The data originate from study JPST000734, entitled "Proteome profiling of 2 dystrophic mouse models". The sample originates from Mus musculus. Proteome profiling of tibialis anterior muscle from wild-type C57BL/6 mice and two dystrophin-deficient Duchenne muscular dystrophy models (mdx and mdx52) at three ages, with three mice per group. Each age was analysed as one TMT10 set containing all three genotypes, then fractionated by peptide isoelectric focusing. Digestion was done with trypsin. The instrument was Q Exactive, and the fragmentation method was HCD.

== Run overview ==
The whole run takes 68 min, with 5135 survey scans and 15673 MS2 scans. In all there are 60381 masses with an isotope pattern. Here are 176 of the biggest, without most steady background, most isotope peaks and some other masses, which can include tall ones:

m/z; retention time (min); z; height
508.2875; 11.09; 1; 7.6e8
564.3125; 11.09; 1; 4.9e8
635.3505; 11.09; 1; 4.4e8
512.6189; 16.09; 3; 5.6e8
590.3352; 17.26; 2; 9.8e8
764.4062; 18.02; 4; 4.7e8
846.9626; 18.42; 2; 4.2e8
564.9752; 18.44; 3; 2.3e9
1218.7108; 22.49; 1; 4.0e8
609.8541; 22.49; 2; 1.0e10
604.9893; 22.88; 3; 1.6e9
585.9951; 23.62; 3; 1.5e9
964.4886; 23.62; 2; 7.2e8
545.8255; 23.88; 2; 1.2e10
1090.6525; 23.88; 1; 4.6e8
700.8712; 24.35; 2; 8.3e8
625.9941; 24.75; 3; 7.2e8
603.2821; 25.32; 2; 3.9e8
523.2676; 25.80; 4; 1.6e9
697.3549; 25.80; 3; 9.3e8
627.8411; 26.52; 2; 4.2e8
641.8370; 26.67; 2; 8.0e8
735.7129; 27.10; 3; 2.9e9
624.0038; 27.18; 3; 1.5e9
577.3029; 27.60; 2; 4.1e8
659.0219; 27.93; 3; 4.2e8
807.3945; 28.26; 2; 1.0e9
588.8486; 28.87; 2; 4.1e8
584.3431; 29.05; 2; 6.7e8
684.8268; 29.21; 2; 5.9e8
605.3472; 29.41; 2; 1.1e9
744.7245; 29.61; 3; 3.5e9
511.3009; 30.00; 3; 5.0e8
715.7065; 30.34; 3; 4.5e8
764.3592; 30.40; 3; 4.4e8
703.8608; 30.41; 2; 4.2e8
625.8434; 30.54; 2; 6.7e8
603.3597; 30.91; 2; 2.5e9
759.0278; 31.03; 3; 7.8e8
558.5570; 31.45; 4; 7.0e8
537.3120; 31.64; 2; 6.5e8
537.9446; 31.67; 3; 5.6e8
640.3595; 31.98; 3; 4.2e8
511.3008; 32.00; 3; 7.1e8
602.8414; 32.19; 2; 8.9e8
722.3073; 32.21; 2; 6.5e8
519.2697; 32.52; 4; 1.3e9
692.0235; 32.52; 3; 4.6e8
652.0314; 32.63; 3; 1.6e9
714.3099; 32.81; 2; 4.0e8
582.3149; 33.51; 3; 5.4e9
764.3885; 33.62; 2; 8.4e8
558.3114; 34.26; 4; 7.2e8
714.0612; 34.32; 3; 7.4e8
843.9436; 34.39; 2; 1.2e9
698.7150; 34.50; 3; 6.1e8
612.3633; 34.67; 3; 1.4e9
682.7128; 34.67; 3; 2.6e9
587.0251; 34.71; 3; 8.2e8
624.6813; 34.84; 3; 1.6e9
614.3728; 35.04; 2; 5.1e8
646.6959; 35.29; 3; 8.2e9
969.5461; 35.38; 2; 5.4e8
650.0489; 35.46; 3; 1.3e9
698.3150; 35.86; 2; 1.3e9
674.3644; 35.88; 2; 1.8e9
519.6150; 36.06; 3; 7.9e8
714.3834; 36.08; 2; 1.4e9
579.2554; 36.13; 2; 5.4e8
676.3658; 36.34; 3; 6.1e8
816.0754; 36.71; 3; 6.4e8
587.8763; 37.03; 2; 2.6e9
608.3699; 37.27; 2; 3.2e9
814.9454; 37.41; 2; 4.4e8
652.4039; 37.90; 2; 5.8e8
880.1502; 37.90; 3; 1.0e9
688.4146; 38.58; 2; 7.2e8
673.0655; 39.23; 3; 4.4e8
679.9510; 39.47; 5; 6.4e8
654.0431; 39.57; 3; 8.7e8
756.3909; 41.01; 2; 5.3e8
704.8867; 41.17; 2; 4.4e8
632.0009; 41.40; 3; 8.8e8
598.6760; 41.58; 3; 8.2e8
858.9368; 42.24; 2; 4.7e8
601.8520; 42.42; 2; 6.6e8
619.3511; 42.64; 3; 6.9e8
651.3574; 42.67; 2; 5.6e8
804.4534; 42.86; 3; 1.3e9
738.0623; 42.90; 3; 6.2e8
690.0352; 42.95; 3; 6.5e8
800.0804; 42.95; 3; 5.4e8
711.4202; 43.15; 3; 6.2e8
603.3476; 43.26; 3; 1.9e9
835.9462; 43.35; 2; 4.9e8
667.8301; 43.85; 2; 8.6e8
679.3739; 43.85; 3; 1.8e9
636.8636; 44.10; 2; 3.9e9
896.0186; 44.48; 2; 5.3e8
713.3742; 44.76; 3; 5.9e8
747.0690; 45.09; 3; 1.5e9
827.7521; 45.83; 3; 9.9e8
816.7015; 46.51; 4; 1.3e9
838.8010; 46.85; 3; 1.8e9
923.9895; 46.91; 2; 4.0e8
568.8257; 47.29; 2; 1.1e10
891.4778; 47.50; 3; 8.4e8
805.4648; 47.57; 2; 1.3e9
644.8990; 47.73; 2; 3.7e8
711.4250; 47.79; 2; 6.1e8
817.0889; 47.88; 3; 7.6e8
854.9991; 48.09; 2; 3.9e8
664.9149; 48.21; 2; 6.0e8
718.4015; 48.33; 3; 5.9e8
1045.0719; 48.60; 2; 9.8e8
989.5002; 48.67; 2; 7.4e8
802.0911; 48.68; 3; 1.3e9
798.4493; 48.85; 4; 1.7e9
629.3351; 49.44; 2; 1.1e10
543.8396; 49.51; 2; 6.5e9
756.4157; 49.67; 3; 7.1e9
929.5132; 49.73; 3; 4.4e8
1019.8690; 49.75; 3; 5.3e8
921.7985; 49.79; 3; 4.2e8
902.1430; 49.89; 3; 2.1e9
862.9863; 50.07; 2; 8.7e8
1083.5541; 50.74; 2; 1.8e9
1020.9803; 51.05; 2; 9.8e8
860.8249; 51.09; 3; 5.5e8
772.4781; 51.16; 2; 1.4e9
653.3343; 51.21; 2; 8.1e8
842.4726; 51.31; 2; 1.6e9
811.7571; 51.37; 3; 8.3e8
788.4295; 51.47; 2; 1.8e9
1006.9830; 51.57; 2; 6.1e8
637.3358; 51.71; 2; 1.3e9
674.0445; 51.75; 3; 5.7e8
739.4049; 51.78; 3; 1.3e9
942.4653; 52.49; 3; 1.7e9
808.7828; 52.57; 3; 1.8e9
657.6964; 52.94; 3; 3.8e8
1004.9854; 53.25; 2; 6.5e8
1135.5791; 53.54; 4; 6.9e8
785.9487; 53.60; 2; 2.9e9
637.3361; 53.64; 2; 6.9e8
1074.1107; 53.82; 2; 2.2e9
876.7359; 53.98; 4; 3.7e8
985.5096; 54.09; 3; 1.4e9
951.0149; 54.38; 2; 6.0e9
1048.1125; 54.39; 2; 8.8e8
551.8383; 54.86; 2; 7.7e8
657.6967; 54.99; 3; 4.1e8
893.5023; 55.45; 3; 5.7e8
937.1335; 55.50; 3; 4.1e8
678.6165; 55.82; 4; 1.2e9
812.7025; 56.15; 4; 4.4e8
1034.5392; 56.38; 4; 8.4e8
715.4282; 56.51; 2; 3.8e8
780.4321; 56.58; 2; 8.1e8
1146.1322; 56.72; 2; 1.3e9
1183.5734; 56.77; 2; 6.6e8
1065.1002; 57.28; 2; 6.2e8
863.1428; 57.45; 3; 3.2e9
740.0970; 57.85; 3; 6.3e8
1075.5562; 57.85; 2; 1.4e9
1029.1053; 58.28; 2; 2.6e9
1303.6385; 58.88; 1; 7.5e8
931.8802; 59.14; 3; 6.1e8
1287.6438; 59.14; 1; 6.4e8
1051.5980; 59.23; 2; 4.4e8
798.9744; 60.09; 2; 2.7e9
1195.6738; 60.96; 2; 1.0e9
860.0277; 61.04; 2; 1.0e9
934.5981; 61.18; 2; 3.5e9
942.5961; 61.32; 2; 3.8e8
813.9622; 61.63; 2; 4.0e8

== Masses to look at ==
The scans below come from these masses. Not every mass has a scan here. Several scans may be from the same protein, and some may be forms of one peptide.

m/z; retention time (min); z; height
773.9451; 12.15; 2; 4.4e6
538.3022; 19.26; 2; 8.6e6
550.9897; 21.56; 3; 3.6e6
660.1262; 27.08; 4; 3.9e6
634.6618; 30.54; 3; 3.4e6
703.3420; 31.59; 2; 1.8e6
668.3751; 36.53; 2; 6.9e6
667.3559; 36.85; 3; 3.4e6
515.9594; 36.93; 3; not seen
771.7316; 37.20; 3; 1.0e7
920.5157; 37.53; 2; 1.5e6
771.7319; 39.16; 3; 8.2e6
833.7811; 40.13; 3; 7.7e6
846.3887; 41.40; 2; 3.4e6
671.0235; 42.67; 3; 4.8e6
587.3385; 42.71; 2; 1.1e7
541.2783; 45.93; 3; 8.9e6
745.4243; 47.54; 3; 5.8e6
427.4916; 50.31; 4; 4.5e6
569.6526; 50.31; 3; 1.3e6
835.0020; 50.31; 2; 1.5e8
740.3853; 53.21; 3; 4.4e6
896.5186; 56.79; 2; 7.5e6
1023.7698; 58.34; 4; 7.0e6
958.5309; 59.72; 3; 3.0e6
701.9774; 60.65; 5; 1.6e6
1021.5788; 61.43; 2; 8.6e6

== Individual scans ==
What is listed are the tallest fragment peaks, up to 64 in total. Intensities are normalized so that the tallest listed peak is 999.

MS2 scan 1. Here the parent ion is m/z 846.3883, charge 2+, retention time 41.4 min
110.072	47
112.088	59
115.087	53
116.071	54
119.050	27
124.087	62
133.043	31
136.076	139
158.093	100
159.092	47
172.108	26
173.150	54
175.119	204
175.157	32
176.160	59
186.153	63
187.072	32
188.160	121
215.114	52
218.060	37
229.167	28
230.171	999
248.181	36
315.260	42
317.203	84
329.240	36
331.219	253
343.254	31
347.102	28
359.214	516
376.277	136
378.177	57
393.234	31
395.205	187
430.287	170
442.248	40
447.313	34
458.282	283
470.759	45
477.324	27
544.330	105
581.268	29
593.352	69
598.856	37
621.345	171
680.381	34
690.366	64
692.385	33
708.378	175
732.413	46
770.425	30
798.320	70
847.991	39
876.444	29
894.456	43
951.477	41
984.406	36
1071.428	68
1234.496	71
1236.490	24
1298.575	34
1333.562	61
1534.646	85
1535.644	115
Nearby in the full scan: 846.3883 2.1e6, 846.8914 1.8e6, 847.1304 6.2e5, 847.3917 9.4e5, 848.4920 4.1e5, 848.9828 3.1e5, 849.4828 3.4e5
Marked peaks:
y1	175.119
y3	395.205
y5	581.268
y7	798.320
y8	984.406
y9	1071.428
y10	1234.496
y11	1333.562
b1	359.214
b2	458.282
b3	621.345
b4	708.378
b5	894.456
b6	951.477
y1-NH3	158.093
y2-NH3	215.114
y3-NH3	378.177
b4-H2O	690.366
b5-H2O	876.444
a1	331.219
a2	430.287
a3	593.352
a4	680.381
internal GE	187.072
internal GC(cam)	218.060
internal C(cam)GE	347.102
R-NH3 immonium	112.088
C(cam) immonium	133.043
Y immonium	136.076
W immonium	159.092
whole tag	230.171
Peptide: (tmt)-EVYSWGC(cam)GEYGR
Match confidence: 99%

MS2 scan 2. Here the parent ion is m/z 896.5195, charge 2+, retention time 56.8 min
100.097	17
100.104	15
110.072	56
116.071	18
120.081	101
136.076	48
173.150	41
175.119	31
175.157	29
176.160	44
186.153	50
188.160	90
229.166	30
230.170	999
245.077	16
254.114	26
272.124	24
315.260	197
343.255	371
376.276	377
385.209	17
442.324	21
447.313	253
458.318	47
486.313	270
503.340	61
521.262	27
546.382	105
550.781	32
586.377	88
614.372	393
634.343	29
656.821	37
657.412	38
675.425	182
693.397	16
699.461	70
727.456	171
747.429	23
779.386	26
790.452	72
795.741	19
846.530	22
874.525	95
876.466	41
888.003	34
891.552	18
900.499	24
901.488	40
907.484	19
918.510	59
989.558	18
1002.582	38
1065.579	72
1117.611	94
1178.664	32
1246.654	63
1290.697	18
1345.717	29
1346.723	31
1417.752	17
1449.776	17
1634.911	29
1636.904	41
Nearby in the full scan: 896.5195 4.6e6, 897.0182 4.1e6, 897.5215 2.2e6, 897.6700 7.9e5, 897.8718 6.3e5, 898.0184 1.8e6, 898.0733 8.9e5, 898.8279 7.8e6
Marked peaks:
y1	376.276
y2	447.313
y3	546.382
y4	675.425
y5	790.452
y6	918.510
y7	1065.579
y8	1178.664
y10	1449.776
b1	343.255
b2	486.313
b3	614.372
b4	727.456
b5	874.525
b6	1002.582
b7	1117.611
b8	1246.654
b9	1345.717
y4-H2O	657.412
y6-H2O	900.499
y6-NH3	901.488
a1	315.260
a2	458.318
a3	586.377
a4	699.461
a5	846.530
parent-NH3++	888.003
internal DE	245.077
internal E(me)Q-H2O	254.114
internal E(me)Q	272.124
internal E(me)QL	385.209
F immonium	120.081
whole tag	230.170
b9 13C	1346.723
Peptide: (tmt)-LE(me)QLFQDEVAK(tmt)
Match confidence: 90%

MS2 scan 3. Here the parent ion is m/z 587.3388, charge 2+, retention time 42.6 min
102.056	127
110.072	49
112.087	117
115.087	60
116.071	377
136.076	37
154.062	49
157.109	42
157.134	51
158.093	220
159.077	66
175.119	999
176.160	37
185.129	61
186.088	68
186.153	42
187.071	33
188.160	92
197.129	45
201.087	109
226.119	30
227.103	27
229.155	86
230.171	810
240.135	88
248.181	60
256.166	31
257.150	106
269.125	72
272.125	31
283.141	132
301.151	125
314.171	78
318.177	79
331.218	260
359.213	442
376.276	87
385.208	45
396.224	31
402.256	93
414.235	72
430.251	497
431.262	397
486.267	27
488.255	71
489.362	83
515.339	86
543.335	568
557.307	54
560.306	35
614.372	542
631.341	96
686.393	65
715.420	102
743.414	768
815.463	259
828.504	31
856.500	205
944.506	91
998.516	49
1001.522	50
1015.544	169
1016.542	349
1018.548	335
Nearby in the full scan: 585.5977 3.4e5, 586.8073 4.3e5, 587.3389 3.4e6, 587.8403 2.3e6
Marked peaks:
y1	175.119
y2	318.177
y3	431.262
y4	560.306
y5	631.341
y7	815.463
b1	359.213
b2	430.251
b3	543.335
b4	614.372
b5	743.414
b6	856.500
y1-H2O	157.109
y1-NH3	158.093
y2-NH3	301.151
y3-NH3	414.235
a1	331.218
a2	402.256
a3	515.339
a5	715.420
a6	828.504
internal AI-CO	157.134
internal AI	185.129
internal AE	201.087
internal LE(me)-CO	229.155
internal AIA	256.166
internal LE(me)	257.150
internal IAE	314.171
internal AIAE	385.208
E immonium	102.056
R-NH3 immonium	112.087
whole tag	230.171
Peptide: (tmt)-EAIAELE(me)R
Match confidence: 90%

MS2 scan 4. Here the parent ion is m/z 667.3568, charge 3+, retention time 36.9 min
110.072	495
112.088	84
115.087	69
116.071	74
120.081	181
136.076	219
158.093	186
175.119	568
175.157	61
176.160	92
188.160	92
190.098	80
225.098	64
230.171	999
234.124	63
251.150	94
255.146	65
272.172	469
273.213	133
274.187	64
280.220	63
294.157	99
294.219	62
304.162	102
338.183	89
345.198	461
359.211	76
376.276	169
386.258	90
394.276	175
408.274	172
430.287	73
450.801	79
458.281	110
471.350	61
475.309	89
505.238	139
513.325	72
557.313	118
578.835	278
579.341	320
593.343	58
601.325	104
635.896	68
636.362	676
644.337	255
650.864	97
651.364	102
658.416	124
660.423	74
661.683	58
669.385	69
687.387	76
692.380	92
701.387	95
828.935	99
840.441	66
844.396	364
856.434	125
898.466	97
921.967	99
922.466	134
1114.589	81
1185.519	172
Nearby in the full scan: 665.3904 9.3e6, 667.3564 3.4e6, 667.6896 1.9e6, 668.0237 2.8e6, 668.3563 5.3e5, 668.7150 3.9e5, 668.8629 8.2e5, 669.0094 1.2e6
Marked peaks:
y1	175.119
y7	844.396
y10	1185.519
b1	345.198
b2	458.281
b3++	408.274
b6++	578.835
b8++	650.864
b9++	701.387
y1-NH3	158.093
b9-H2O++	692.380
a2	430.287
parent-NH3+++	661.683
R-NH3 immonium	112.088
F immonium	120.081
Y immonium	136.076
whole tag	230.171
b6++ 13C	579.341
b8++ 13C	651.364
Peptide: (tmt)-DLK(tmt)PEDSGTYNFR
Match confidence: 99%

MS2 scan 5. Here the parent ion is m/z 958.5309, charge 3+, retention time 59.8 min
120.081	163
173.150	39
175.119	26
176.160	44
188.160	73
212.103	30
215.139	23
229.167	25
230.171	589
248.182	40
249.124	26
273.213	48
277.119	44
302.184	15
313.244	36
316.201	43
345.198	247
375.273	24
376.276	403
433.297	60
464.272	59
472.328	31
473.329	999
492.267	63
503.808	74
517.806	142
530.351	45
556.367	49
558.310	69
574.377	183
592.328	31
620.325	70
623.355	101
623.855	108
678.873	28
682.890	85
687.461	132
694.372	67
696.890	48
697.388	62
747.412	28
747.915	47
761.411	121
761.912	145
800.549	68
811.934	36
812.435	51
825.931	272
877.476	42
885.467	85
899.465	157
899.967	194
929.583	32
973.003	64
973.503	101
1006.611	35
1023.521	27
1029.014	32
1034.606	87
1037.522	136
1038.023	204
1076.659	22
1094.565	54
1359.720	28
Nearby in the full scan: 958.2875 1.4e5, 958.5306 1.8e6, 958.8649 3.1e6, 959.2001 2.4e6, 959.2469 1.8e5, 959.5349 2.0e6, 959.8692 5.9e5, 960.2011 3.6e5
Marked peaks:
y1	376.276
y2	473.329
y3	574.377
y4	687.461
y5	800.549
y6	929.583
y7	1076.659
b1	345.198
b2	492.267
b3	620.325
b5	1034.606
b5++	517.806
b7++	623.355
b8++	696.890
b9++	761.411
b10++	825.931
b11++	899.465
b12++	973.003
b13++	1037.522
y3-H2O	556.367
b13-NH3++	1029.014
a2	464.272
a3	592.328
a5	1006.611
internal PN	212.103
internal LT	215.139
internal FE-CO	249.124
internal FE	277.119
F immonium	120.081
whole tag	230.171
b7++ 13C	623.855
b8++ 13C	697.388
b9++ 13C	761.912
b11++ 13C	899.967
b12++ 13C	973.503
b13++ 13C	1038.023
Peptide: (tmt)-DFQGK(tmt)PNFEEFFEILTPK(tmt)
Match confidence: 99%

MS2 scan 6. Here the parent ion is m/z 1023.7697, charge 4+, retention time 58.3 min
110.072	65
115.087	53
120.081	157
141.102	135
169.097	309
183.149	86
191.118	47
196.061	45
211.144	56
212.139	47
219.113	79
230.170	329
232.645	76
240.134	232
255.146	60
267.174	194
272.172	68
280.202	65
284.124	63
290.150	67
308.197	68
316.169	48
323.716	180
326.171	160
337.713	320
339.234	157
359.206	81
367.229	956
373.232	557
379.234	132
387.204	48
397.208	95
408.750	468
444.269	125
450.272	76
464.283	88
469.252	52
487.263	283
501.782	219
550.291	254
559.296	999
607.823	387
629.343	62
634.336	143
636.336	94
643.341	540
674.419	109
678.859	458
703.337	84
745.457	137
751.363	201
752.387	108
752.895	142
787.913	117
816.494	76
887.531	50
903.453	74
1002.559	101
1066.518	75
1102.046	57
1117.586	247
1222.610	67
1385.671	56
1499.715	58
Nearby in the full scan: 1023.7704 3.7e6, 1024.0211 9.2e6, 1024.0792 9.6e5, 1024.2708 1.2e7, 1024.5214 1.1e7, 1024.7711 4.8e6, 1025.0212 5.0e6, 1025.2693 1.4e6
Marked peaks:
y2	272.172
y3	359.206
y4	487.263
y6	703.337
y8	903.453
y9	1066.518
y11	1222.610
y12	1385.671
y13	1499.715
y20++	1102.046
b1	367.229
b2	464.283
b2++	232.645
b4	674.419
b4++	337.713
b5	745.457
b5++	373.232
b6	816.494
b6++	408.750
b7	887.531
b7++	444.269
b8	1002.559
b8++	501.782
b9	1117.586
b9++	559.296
b10++	607.823
b11++	643.341
b12++	678.859
b13++	752.387
b14++	787.913
y2-NH3	255.146
y4-H2O	469.252
b9-H2O++	550.291
b11-H2O++	634.336
a1	339.234
internal PA-CO	141.102
internal PA	169.097
internal PL-CO	183.149
internal AF-CO	191.118
internal PL	211.144
internal AF	219.113
internal PAA	240.134
internal DPA	284.124
internal AAF	290.150
internal PPL	308.197
internal AML	316.169
internal PLD	326.171
internal PPLA	379.234
internal PAAF	387.204
internal APLD	397.208
internal PPLAA	450.272
H immonium	110.072
F immonium	120.081
whole tag	230.170
b13++ 13C	752.895
Peptide: (tmt)-HPPLAAADDPAAFAMLAPLDALGHNYGVYTVTDQSPR
Match confidence: 99%

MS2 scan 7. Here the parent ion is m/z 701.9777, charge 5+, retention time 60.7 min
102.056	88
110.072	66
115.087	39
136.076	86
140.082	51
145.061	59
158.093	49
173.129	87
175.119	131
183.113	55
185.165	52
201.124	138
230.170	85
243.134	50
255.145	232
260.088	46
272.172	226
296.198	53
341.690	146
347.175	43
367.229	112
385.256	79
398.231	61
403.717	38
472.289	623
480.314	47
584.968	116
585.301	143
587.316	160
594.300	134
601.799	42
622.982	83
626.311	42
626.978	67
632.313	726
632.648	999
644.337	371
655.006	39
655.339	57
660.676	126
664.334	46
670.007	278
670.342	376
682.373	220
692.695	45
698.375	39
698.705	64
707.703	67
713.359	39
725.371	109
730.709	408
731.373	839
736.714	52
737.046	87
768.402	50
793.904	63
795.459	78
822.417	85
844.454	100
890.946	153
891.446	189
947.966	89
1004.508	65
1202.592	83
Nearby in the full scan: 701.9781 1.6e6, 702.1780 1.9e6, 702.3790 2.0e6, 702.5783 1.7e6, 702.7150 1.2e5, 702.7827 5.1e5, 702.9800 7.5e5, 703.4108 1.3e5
Marked peaks:
y1	175.119
y2	272.172
y3	385.256
y4	472.289
y5	587.316
y6	644.337
y7	731.373
y8	844.454
b1	367.229
b2	480.314
b4	682.373
b4++	341.690
b5	795.459
b5++	398.231
b8	1202.592
b8++	601.799
b11++	793.904
b12++	822.417
b13++	890.946
b13+++	594.300
b14++	947.966
b14+++	632.313
b15++	1004.508
b15+++	670.007
b16+++	707.703
b17+++	736.714
y1-NH3	158.093
y2-NH3	255.145
y7-H2O	713.359
parent-H2O^5	698.375
internal SG	145.061
internal IS-CO	173.129
internal IS-H2O	183.113
internal IS	201.124
internal LE	243.134
internal SGD	260.088
E immonium	102.056
H immonium	110.072
Y immonium	136.076
whole tag	230.170
b14+++ 13C	632.648
b15+++ 13C	670.342
b17+++ 13C	737.046
b13++ 13C	891.446
Peptide: (tmt)-HISDLYEDLRDGHNLISLLEVLSGDSLPR
Match confidence: 99%

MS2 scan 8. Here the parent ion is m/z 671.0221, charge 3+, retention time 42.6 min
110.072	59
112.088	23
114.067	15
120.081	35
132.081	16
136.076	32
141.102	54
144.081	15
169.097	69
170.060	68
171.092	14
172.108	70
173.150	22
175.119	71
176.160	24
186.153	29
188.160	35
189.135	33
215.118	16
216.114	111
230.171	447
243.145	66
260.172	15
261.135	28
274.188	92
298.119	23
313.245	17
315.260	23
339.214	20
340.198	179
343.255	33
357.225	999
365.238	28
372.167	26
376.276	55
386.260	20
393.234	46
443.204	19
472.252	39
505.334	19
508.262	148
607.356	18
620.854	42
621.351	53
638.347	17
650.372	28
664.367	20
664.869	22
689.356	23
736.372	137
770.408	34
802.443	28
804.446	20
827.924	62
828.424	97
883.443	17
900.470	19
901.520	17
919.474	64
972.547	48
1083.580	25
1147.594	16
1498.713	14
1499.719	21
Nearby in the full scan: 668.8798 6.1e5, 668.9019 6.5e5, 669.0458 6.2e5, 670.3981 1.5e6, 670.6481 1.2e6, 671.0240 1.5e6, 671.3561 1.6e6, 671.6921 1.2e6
Marked peaks:
y1	189.135
y2	260.172
y3	357.225
y4	472.252
y9++	638.347
b1	393.234
b2	508.262
b3	621.351
b4	736.372
b5	883.443
b6++	620.854
b7++	664.367
b9++	770.408
b10++	827.924
y1-NH3	172.108
y2-NH3	243.145
y3-H2O	339.214
y3-NH3	340.198
a1	365.238
internal PA-CO	141.102
internal PA	169.097
internal FK(tmt)	505.334
F immonium	120.081
Y immonium	136.076
whole tag	230.171
b7++ 13C	664.869
b10++ 13C	828.424
Peptide: (tmt)-YDLDFK(tmt)SPDDPAR(me)
Match confidence: 90%

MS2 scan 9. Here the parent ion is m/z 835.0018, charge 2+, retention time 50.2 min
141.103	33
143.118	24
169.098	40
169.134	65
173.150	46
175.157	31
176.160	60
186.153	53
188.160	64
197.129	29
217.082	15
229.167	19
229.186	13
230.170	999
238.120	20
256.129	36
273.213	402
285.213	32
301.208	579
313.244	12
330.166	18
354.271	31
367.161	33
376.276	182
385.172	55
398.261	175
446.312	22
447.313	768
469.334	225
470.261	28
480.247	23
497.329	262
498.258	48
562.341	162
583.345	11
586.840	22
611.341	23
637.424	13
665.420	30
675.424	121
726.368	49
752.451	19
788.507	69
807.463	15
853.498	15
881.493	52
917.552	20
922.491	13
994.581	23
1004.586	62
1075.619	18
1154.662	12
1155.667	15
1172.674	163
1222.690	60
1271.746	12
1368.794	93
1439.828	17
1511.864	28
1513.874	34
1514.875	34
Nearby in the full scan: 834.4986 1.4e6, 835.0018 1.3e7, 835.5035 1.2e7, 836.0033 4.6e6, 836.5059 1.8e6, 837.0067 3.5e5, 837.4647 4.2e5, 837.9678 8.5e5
Marked peaks:
y1	376.276
y2	447.313
y3	562.341
y4	675.424
y5	788.507
y6	917.552
y7	1004.586
y8	1075.619
y9	1172.674
y9++	586.840
y10	1271.746
y11	1368.794
b1	301.208
b2	398.261
b3	497.329
b5	665.420
b6	752.451
b7	881.493
b8	994.581
b10	1222.690
y9-H2O	1154.662
a1	273.213
a3	469.334
a5	637.424
a7	853.498
internal PA-CO	141.103
internal PA	169.098
internal PV-CO	169.134
internal PV	197.129
internal SE	217.082
internal PAS-H2O	238.120
internal PAS	256.129
internal SEL	330.166
internal PASE	385.172
internal PASEL	498.258
internal PASELL	611.341
whole tag	230.170
y9-H2O 13C	1155.667
Peptide: (tmt)-APVPASELLDAK(tmt)
Match confidence: 99%

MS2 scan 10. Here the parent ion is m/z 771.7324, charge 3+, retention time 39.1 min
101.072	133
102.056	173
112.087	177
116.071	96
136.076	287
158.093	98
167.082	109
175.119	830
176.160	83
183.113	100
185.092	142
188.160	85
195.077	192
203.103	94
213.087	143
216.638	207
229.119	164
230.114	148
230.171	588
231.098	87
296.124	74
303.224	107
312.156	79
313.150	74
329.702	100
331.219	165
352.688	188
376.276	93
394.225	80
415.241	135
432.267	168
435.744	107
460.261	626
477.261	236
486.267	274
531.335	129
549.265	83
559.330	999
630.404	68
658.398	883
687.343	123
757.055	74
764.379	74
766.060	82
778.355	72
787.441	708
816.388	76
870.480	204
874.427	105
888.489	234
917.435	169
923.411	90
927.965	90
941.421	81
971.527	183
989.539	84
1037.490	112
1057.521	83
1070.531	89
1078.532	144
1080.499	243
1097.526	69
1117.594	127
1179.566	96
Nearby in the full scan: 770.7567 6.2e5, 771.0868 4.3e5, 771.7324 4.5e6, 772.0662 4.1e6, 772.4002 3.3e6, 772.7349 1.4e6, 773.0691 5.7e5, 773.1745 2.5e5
Marked peaks:
y1	175.119
y3	432.267
y3++	216.638
y5++	352.688
y8	1097.526
y8++	549.265
b1	331.219
b2	460.261
b3	559.330
b4	658.398
b5	787.441
b6	888.489
b7	989.539
b8	1117.594
y1-NH3	158.093
y3-NH3	415.241
y5-NH3	687.343
y6-NH3	816.388
y7-NH3	917.435
y8-NH3	1080.499
y9-NH3	1179.566
b6-H2O	870.480
b7-H2O	971.527
a1	303.224
a3	531.335
a4	630.404
parent-NH3+++	766.060
internal TT-H2O	185.092
internal TT	203.103
internal ET-H2O	213.087
internal EV	229.119
internal TQ	230.114
internal ET	231.098
Q immonium	101.072
E immonium	102.056
R-NH3 immonium	112.087
Y immonium	136.076
whole tag	230.171
Peptide: (tmt)-TEVVETTQVYTEE(me)ETRR
Match confidence: 45%
Not ruled out: (tmt)-TEVVETTQVYTEEE(me)TRR (45%); other (10%)

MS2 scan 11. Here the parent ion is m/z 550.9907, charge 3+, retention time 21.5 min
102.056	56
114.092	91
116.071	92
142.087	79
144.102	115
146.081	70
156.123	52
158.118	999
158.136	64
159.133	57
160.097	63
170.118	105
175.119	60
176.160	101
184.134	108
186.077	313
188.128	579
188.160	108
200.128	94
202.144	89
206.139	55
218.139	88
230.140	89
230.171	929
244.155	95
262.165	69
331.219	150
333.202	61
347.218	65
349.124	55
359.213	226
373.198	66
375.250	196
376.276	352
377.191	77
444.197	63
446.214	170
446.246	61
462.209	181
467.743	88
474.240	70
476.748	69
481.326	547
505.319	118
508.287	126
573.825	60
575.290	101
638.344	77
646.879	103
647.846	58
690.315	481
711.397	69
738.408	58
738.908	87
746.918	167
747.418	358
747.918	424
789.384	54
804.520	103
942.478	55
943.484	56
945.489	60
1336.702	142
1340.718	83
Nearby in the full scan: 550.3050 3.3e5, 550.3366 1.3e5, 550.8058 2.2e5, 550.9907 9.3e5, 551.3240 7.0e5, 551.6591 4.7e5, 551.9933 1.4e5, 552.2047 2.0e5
Marked peaks:
y1	376.276
y2	505.319
y4++	481.326
y7++	646.879
b1	359.213
b2	446.246
b3	575.290
b4	690.315
b5	789.384
b6++	573.825
b7++	638.344
y2-H2O++	244.155
a1	331.219
E immonium	102.056
whole tag	230.171
Peptide: (tmt)-ESEDVK(tmt)EK(tmt)
Match confidence: 99%

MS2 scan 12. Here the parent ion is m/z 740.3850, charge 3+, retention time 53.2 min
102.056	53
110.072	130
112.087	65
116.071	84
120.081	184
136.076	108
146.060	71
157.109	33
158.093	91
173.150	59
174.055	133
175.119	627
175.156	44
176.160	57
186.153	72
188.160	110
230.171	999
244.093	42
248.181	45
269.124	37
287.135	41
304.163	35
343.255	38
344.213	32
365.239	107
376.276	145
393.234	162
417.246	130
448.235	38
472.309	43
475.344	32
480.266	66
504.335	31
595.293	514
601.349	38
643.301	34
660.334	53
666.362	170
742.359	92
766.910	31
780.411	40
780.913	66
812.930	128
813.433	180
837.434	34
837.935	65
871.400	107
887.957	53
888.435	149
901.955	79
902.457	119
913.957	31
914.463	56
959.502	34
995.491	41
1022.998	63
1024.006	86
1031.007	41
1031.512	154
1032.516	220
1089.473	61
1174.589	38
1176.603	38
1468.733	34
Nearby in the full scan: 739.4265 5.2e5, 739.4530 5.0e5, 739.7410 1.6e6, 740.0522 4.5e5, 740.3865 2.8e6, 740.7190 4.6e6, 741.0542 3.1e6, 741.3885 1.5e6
Marked peaks:
y1	175.119
y2	304.163
y3	417.246
y5	660.334
y10++	812.930
y12++	913.957
b1	393.234
b2	480.266
b3	595.293
b4	742.359
b5	871.400
b6	1089.473
b8++	780.411
b9++	837.434
b10++	901.955
y1-H2O	157.109
y1-NH3	158.093
y2-NH3	287.135
y5-NH3	643.301
y8-NH3++	666.362
a1	365.239
internal NE	244.093
internal K(tmt)N	472.309
internal K(tmt)NE	601.349
E immonium	102.056
R-NH3 immonium	112.087
F immonium	120.081
Y immonium	136.076
whole tag	230.171
b8++ 13C	780.913
y10++ 13C	813.433
b9++ 13C	837.935
b10++ 13C	902.457
y12++ 13C	914.463
Peptide: (tmt)-YSDFEW(diox)LK(tmt)NELER
Match confidence: 90%

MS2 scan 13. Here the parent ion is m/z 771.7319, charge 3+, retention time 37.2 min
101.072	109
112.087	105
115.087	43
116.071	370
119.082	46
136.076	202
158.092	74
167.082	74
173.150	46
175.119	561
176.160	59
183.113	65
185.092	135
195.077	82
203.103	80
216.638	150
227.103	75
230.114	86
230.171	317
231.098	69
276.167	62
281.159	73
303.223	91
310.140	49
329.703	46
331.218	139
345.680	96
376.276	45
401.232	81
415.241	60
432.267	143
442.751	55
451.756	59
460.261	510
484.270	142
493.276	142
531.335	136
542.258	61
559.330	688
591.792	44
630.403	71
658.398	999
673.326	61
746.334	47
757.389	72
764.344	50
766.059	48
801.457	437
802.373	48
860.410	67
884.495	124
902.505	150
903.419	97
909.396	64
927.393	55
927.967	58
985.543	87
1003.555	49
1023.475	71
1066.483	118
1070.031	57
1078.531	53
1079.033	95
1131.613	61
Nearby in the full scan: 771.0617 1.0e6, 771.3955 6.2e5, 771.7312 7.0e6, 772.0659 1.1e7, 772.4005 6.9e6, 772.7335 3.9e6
Marked peaks:
y1	175.119
y3	432.267
y3++	216.638
y4++	281.159
y5++	345.680
y8++	542.258
y9++	591.792
b1	331.218
b2	460.261
b3	559.330
b4	658.398
b5	801.457
b6	902.505
b7	1003.555
b8	1131.613
b16++	1070.031
y1-NH3	158.092
y3-NH3	415.241
y5-NH3	673.326
y6-NH3	802.373
y7-NH3	903.419
y8-NH3	1066.483
b6-H2O	884.495
b7-H2O	985.543
a1	303.223
a3	531.335
a4	630.403
parent-NH3+++	766.059
internal TT-H2O	185.092
internal TT	203.103
internal TQ	230.114
internal TE	231.098
Q immonium	101.072
R-NH3 immonium	112.087
Y immonium	136.076
whole tag	230.171
Peptide: (tmt)-TEVVE(me)TTQVYTEEETRR
Match confidence: 90%

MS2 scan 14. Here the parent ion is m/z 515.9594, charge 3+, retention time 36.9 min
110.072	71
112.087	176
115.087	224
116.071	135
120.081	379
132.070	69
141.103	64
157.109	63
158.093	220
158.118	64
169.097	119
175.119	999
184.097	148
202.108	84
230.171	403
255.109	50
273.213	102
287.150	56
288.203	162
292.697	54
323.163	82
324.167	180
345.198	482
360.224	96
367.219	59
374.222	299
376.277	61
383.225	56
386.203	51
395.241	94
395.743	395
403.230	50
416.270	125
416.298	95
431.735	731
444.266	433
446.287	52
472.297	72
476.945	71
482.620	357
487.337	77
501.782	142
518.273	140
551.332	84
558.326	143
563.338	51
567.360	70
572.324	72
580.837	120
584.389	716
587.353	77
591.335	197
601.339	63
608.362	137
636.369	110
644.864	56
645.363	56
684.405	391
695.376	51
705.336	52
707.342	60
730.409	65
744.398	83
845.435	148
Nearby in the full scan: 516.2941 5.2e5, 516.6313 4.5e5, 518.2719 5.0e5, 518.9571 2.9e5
Marked peaks:
y1	175.119
y2	403.230
y4	587.353
y5	684.405
y9++	601.339
b1	345.198
b2	444.266
b3	591.335
b4++	374.222
b5++	431.735
b8++	572.324
y1-H2O	157.109
y1-NH3	158.093
y2-NH3	386.203
b4-NH3	730.409
b5-NH3	845.435
a2	416.270
a3	563.338
internal PA-CO	141.103
internal PA	169.097
internal VFRD	518.273
R-NH3 immonium	112.087
F immonium	120.081
whole tag	230.171
Peptide: (tmt)-DVFRDPALK(succ)R
Match confidence: 90%

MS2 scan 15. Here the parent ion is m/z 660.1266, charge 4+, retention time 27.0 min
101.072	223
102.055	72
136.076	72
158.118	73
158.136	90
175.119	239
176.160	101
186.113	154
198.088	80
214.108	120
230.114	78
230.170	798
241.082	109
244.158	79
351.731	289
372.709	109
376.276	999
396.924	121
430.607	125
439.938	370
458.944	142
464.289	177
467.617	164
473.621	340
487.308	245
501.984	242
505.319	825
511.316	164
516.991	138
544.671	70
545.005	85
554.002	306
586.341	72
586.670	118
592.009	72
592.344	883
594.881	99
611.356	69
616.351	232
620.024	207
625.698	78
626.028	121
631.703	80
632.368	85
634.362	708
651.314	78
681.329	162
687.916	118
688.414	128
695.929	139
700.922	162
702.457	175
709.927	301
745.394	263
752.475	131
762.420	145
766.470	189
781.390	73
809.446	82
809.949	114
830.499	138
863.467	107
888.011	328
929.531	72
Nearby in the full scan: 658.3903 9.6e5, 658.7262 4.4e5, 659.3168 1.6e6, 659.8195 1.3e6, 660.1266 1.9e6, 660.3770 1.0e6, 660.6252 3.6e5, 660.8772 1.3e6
Marked peaks:
y1	376.276
y2	505.319
y3	634.362
y4	762.420
y5	863.467
b2	702.457
b2++	351.731
b4++	594.881
b4+++	396.924
b5+++	439.938
b6++	709.927
b6+++	473.621
b7++	766.470
b7+++	511.316
b8++	830.499
b8+++	554.002
b9++	888.011
b9+++	592.344
b10+++	626.028
y2-H2O	487.308
y2-H2O++	244.158
y3-H2O	616.351
y4-NH3	745.394
y4-H2O++	372.709
b6-H2O++	700.922
b10-H2O++	929.531
internal TQ	230.114
Q immonium	101.072
E immonium	102.055
whole tag	230.170
Peptide: (tmt)-K(tmt)DK(tmt)EETIQDTQEEK(tmt)
Match confidence: 99%

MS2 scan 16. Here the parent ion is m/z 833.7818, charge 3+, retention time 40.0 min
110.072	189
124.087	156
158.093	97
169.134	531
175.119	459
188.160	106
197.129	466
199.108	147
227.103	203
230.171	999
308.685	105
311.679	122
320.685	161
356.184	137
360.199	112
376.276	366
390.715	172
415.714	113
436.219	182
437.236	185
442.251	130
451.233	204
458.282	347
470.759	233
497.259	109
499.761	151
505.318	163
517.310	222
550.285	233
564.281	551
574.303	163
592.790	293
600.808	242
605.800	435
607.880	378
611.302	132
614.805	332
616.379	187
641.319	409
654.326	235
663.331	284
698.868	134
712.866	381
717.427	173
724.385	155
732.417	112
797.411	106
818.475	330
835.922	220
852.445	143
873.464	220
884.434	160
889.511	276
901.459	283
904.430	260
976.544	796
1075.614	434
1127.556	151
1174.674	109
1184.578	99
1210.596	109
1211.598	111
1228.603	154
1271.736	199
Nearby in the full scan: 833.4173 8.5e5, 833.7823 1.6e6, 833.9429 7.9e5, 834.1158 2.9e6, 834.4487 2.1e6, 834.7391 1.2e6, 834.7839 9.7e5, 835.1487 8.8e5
Marked peaks:
y1	175.119
y5	517.310
y6	616.379
y7	717.427
y8	818.475
y9	889.511
y10	976.544
y11	1075.614
y12	1174.674
y13	1271.736
b5++	415.714
b6	901.459
b6++	451.233
b7++	499.761
b8	1127.556
b8++	564.281
b9	1228.603
b9++	614.805
b10++	663.331
b11++	712.866
y1-NH3	158.093
b6-NH3	884.434
b9-H2O	1210.596
b9-H2O++	605.800
b10-H2O++	654.326
a6	873.464
internal PV-CO	169.134
internal PV	197.129
internal TP	199.108
internal PE	227.103
whole tag	230.171
b9-H2O 13C	1211.598
Peptide: (tmt)-EREEGAPETPVVSATTVGTLAR
Match confidence: 99%

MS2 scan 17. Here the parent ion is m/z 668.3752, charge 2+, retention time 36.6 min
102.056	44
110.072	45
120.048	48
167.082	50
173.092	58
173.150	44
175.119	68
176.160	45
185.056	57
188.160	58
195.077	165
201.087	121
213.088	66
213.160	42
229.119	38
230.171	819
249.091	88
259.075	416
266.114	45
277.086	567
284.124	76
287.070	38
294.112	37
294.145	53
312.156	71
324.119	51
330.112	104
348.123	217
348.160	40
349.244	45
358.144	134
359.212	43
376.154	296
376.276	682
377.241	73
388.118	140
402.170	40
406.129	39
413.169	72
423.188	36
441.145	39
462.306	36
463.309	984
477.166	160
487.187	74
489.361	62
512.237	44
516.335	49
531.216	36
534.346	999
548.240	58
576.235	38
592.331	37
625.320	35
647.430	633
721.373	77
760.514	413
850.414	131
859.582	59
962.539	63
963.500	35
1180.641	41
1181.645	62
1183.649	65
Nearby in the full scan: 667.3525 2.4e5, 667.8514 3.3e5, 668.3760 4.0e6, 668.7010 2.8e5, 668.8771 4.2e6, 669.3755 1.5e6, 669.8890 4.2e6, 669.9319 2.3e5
Marked peaks:
y1	376.276
y2	463.309
y3	534.346
y4	647.430
y5	760.514
y6	859.582
b2	201.087
b3	348.123
b4	477.166
b5	576.235
y3-H2O	516.335
b3-CH4SO	284.124
b3-H2O	330.112
b4-CH4SO	413.169
b5-CH4SO	512.237
b6-CH4SO	625.320
a2	173.092
a5	548.240
internal VL	213.160
internal EV	229.119
internal EM(ox)-CO	249.091
internal EM(ox)-H2O	259.075
internal EM(ox)	277.086
internal M(ox)EV-H2O	358.144
internal M(ox)EV	376.154
internal EM(ox)E-H2O	388.118
internal EM(ox)E	406.129
E immonium	102.056
whole tag	230.171
Peptide: AEM(ox)EVLLASK(tmt)
Match confidence: 99%

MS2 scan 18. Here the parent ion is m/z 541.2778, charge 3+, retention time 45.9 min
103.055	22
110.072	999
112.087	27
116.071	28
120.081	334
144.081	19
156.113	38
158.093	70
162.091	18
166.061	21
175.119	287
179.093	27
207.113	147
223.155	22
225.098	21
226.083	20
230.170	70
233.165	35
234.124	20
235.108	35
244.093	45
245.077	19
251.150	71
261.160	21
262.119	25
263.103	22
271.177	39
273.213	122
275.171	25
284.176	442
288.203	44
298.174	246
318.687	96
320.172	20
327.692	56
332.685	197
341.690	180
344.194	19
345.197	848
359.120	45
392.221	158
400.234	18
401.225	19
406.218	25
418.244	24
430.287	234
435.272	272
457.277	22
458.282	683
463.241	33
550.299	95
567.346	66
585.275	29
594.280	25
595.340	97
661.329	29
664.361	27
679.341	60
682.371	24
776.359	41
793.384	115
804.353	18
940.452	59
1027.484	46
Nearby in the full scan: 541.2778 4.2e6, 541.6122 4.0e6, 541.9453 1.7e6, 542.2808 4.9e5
Marked peaks:
y1	175.119
y2	288.203
y3	435.272
y4	550.299
y5	679.341
y6	793.384
y7	940.452
y8	1027.484
b1	345.197
b2	458.282
b3	595.340
b3++	298.174
b4	682.371
b4++	341.690
b8++	594.280
y1-NH3	158.093
y2-NH3	271.177
y3-NH3	418.244
y5-H2O	661.329
y6-NH3	776.359
b4-H2O	664.361
b4-H2O++	332.685
b5-H2O++	406.218
b6-H2O++	463.241
b8-H2O++	585.275
a2	430.287
a3	567.346
internal SF-CO	207.113
internal LH-CO	223.155
internal HS	225.098
internal NE-H2O	226.083
internal FL-CO	233.165
internal FN-CO	234.124
internal SF	235.108
internal NE	244.093
internal ED	245.077
internal LH	251.150
internal FL	261.160
internal FN	262.119
internal DF	263.103
internal NED	359.120
H immonium	110.072
R-NH3 immonium	112.087
F immonium	120.081
whole tag	230.170
Peptide: (tmt)-DLHSFNEDFLR
Match confidence: 99%

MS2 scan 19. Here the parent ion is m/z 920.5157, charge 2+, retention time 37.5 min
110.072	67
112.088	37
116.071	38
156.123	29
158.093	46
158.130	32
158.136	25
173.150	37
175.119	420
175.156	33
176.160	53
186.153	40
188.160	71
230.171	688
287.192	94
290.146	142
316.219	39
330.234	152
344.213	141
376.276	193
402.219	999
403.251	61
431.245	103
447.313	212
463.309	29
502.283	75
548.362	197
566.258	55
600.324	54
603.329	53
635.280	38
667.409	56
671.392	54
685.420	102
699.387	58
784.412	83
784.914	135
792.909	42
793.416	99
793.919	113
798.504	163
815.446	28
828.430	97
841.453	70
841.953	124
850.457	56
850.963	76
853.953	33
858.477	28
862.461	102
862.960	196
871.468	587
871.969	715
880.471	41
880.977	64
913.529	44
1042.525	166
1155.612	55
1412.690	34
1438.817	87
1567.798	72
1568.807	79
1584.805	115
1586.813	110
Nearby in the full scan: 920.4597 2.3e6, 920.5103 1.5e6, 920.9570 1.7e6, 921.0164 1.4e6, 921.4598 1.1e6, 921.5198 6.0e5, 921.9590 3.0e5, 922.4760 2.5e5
Marked peaks:
y1	376.276
y2	447.313
y3	548.362
y4	685.420
y5	798.504
y6	913.529
y11	1438.817
b1	287.192
b2	402.219
b4	600.324
b5	699.387
b6	828.430
b8	1042.525
b9	1155.612
y4-H2O	667.409
a5	671.392
H immonium	110.072
whole tag	230.171
Peptide: (tmt)-GN(deam)PTVEVDLHTAK(tmt)
Match confidence: 99%

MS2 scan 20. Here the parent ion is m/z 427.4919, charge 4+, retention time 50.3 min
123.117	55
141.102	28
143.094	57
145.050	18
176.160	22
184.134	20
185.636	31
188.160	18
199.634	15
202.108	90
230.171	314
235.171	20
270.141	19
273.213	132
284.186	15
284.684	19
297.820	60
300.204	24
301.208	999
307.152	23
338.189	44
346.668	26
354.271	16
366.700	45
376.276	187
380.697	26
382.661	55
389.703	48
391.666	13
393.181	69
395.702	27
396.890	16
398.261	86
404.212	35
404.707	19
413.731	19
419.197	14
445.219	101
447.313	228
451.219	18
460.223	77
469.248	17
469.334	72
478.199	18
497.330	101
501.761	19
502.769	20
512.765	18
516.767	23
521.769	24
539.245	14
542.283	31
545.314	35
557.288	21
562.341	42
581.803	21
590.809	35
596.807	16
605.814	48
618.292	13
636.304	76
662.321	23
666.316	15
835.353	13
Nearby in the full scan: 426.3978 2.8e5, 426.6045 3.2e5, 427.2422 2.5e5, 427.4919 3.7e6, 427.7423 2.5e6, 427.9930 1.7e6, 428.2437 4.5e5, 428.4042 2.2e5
Against scan 9, the neutral mass is about 37.95 Da heavier. The peaks in common include that scan's b1, b2, b3, y1, y2 and y3. Shifted by that mass, divided by the ion's charge: that scan's y9++ to 605.814.
Marked peaks:
y1	376.276
y2	447.313
y3	562.341
y7++	521.769
y8++	557.288
y9++	605.814
b1	301.208
b2	398.261
b3	497.330
y3-NH3	545.314
y6-H2O++	469.248
y7-H2O++	512.765
y9-H2O++	596.807
a1	273.213
a3	469.334
whole tag	230.171
Peptide: (tmt)-APVPASELLDAK(tmt) and a calcium ion in place of two protons (+37.947 Da), position not fixed by the fragments
Match confidence: 90%

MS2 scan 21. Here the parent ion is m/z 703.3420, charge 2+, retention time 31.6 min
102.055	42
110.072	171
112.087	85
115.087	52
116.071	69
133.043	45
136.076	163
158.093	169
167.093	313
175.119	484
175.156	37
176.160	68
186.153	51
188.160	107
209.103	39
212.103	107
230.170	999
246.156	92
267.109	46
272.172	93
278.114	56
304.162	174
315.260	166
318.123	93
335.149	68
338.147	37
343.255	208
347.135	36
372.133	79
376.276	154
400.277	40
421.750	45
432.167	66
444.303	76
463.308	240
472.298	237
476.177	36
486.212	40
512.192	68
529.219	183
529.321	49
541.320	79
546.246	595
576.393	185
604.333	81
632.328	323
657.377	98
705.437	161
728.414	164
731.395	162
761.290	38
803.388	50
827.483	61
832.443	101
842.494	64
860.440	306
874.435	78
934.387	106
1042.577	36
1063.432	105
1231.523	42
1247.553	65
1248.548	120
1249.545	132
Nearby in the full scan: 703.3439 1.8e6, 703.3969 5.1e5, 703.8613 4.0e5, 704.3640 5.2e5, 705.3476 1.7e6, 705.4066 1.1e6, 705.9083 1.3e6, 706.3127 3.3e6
Marked peaks:
y1	175.119
y2	335.149
y4	546.246
y5++	338.147
y7	934.387
y8	1063.432
b1	343.255
b2	472.298
b3	632.328
b4	731.395
b5	860.440
y1-NH3	158.093
y2-NH3	318.123
y3-NH3	432.167
y4-NH3	529.219
a1	315.260
a2	444.303
a3	604.333
a5	832.443
internal PN	212.103
internal PNC(cam)	372.133
E immonium	102.055
R-NH3 immonium	112.087
C(cam) immonium	133.043
whole tag	230.170
Peptide: (tmt)-LEC(cam)VEPNC(cam)R
Match confidence: 99%

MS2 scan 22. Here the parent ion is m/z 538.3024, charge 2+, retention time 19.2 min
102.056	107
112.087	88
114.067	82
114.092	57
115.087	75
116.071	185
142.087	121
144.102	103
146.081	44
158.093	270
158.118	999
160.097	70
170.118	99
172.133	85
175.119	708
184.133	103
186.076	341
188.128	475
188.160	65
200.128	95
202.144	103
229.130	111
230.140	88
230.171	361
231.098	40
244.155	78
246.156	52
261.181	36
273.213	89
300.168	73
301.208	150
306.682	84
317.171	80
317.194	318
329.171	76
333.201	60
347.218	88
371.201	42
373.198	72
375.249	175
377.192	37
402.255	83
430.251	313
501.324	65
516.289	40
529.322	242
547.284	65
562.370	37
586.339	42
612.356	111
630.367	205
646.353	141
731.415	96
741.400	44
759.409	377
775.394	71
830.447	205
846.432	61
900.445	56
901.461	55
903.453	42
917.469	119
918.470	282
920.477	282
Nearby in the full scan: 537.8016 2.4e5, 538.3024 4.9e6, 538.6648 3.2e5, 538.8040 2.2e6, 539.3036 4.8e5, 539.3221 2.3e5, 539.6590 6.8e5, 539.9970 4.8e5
Marked peaks:
y1	175.119
y2	246.156
y3	317.194
y5	547.284
y6	646.353
y7	775.394
b1	301.208
b2	430.251
b3	529.322
b4	630.367
b5	759.409
b6	830.447
y1-NH3	158.093
y2-NH3	229.130
y3-NH3	300.168
b4-H2O	612.356
b5-H2O	741.400
a1	273.213
a2	402.255
a3	501.324
a5	731.415
E immonium	102.056
R-NH3 immonium	112.087
whole tag	230.171
Peptide: (tmt)-AEVTEAAR
Match confidence: 99%

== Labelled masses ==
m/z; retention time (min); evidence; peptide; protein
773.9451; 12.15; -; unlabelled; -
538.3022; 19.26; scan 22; (tmt)-AEVTEAAR; Plec
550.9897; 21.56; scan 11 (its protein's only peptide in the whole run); (tmt)-ESEDVK(tmt)EK(tmt); Akap12 (rests on one peptide)
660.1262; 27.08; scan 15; (tmt)-K(tmt)DK(tmt)EETIQDTQEEK(tmt); Epb41l2
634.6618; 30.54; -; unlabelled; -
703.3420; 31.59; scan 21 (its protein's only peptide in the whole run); (tmt)-LEC(cam)VEPNC(cam)R; Rpl36a (rests on one peptide)
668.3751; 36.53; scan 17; AEM(ox)EVLLASK(tmt); Plec
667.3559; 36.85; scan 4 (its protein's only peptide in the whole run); (tmt)-DLK(tmt)PEDSGTYNFR; Siglec1 (rests on one peptide)
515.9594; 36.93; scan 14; (tmt)-DVFRDPALK(succ)R; Rpl27
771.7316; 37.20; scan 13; (tmt)-TEVVE(me)TTQVYTEEETRR; Plec
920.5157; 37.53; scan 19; (tmt)-GN(deam)PTVEVDLHTAK(tmt); Eno3
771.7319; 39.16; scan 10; (tmt)-TEVVETTQVYTEE(me)ETRR (site uncertain); Plec
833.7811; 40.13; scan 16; (tmt)-EREEGAPETPVVSATTVGTLAR; Plec
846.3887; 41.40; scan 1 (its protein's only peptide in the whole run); (tmt)-EVYSWGC(cam)GEYGR; Nek9 (rests on one peptide)
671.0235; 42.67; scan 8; (tmt)-YDLDFK(tmt)SPDDPAR(me); Eno3
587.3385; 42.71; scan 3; (tmt)-EAIAELE(me)R; Plec
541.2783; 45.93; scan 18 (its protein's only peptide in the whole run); (tmt)-DLHSFNEDFLR; Naa16 (rests on one peptide)
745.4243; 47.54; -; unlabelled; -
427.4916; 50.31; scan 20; (tmt)-APVPASELLDAK(tmt) plus a calcium ion in place of two protons (+37.947 Da), site not determined; Plec
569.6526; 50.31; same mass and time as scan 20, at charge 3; (tmt)-APVPASELLDAK(tmt) plus a calcium ion in place of two protons (+37.947 Da), site not determined; Plec
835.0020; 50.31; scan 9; (tmt)-APVPASELLDAK(tmt); Plec
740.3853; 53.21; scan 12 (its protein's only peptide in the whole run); (tmt)-YSDFEW(diox)LK(tmt)NELER; Snx12 (rests on one peptide)
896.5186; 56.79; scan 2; (tmt)-LE(me)QLFQDEVAK(tmt); Plec
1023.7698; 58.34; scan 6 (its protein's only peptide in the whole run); (tmt)-HPPLAAADDPAAFAMLAPLDALGHNYGVYTVTDQSPR; Cilp2 (rests on one peptide)
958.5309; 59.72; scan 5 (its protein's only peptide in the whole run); (tmt)-DFQGK(tmt)PNFEEFFEILTPK(tmt); Gucy1a1 (rests on one peptide)
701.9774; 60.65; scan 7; (tmt)-HISDLYEDLRDGHNLISLLEVLSGDSLPR; Plec
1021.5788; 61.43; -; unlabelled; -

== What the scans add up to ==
- Scans 2, 3, 7, 9, 10, 13, 16, 17, 20 and 22: 8 peptides of Plectin (Plec, Q9QXS1). These scans cover residues 150-171, 210-238, 1907-1916, 2359-2366, 2595-2602, 2661-2671, 3454-3465 and 3693-3709 of its 4691 residues.
- Scans 8 and 19: 2 peptides of Beta-enolase (Eno3, P21550). These scans cover residues 16-28 and 257-269 of its 434 residues.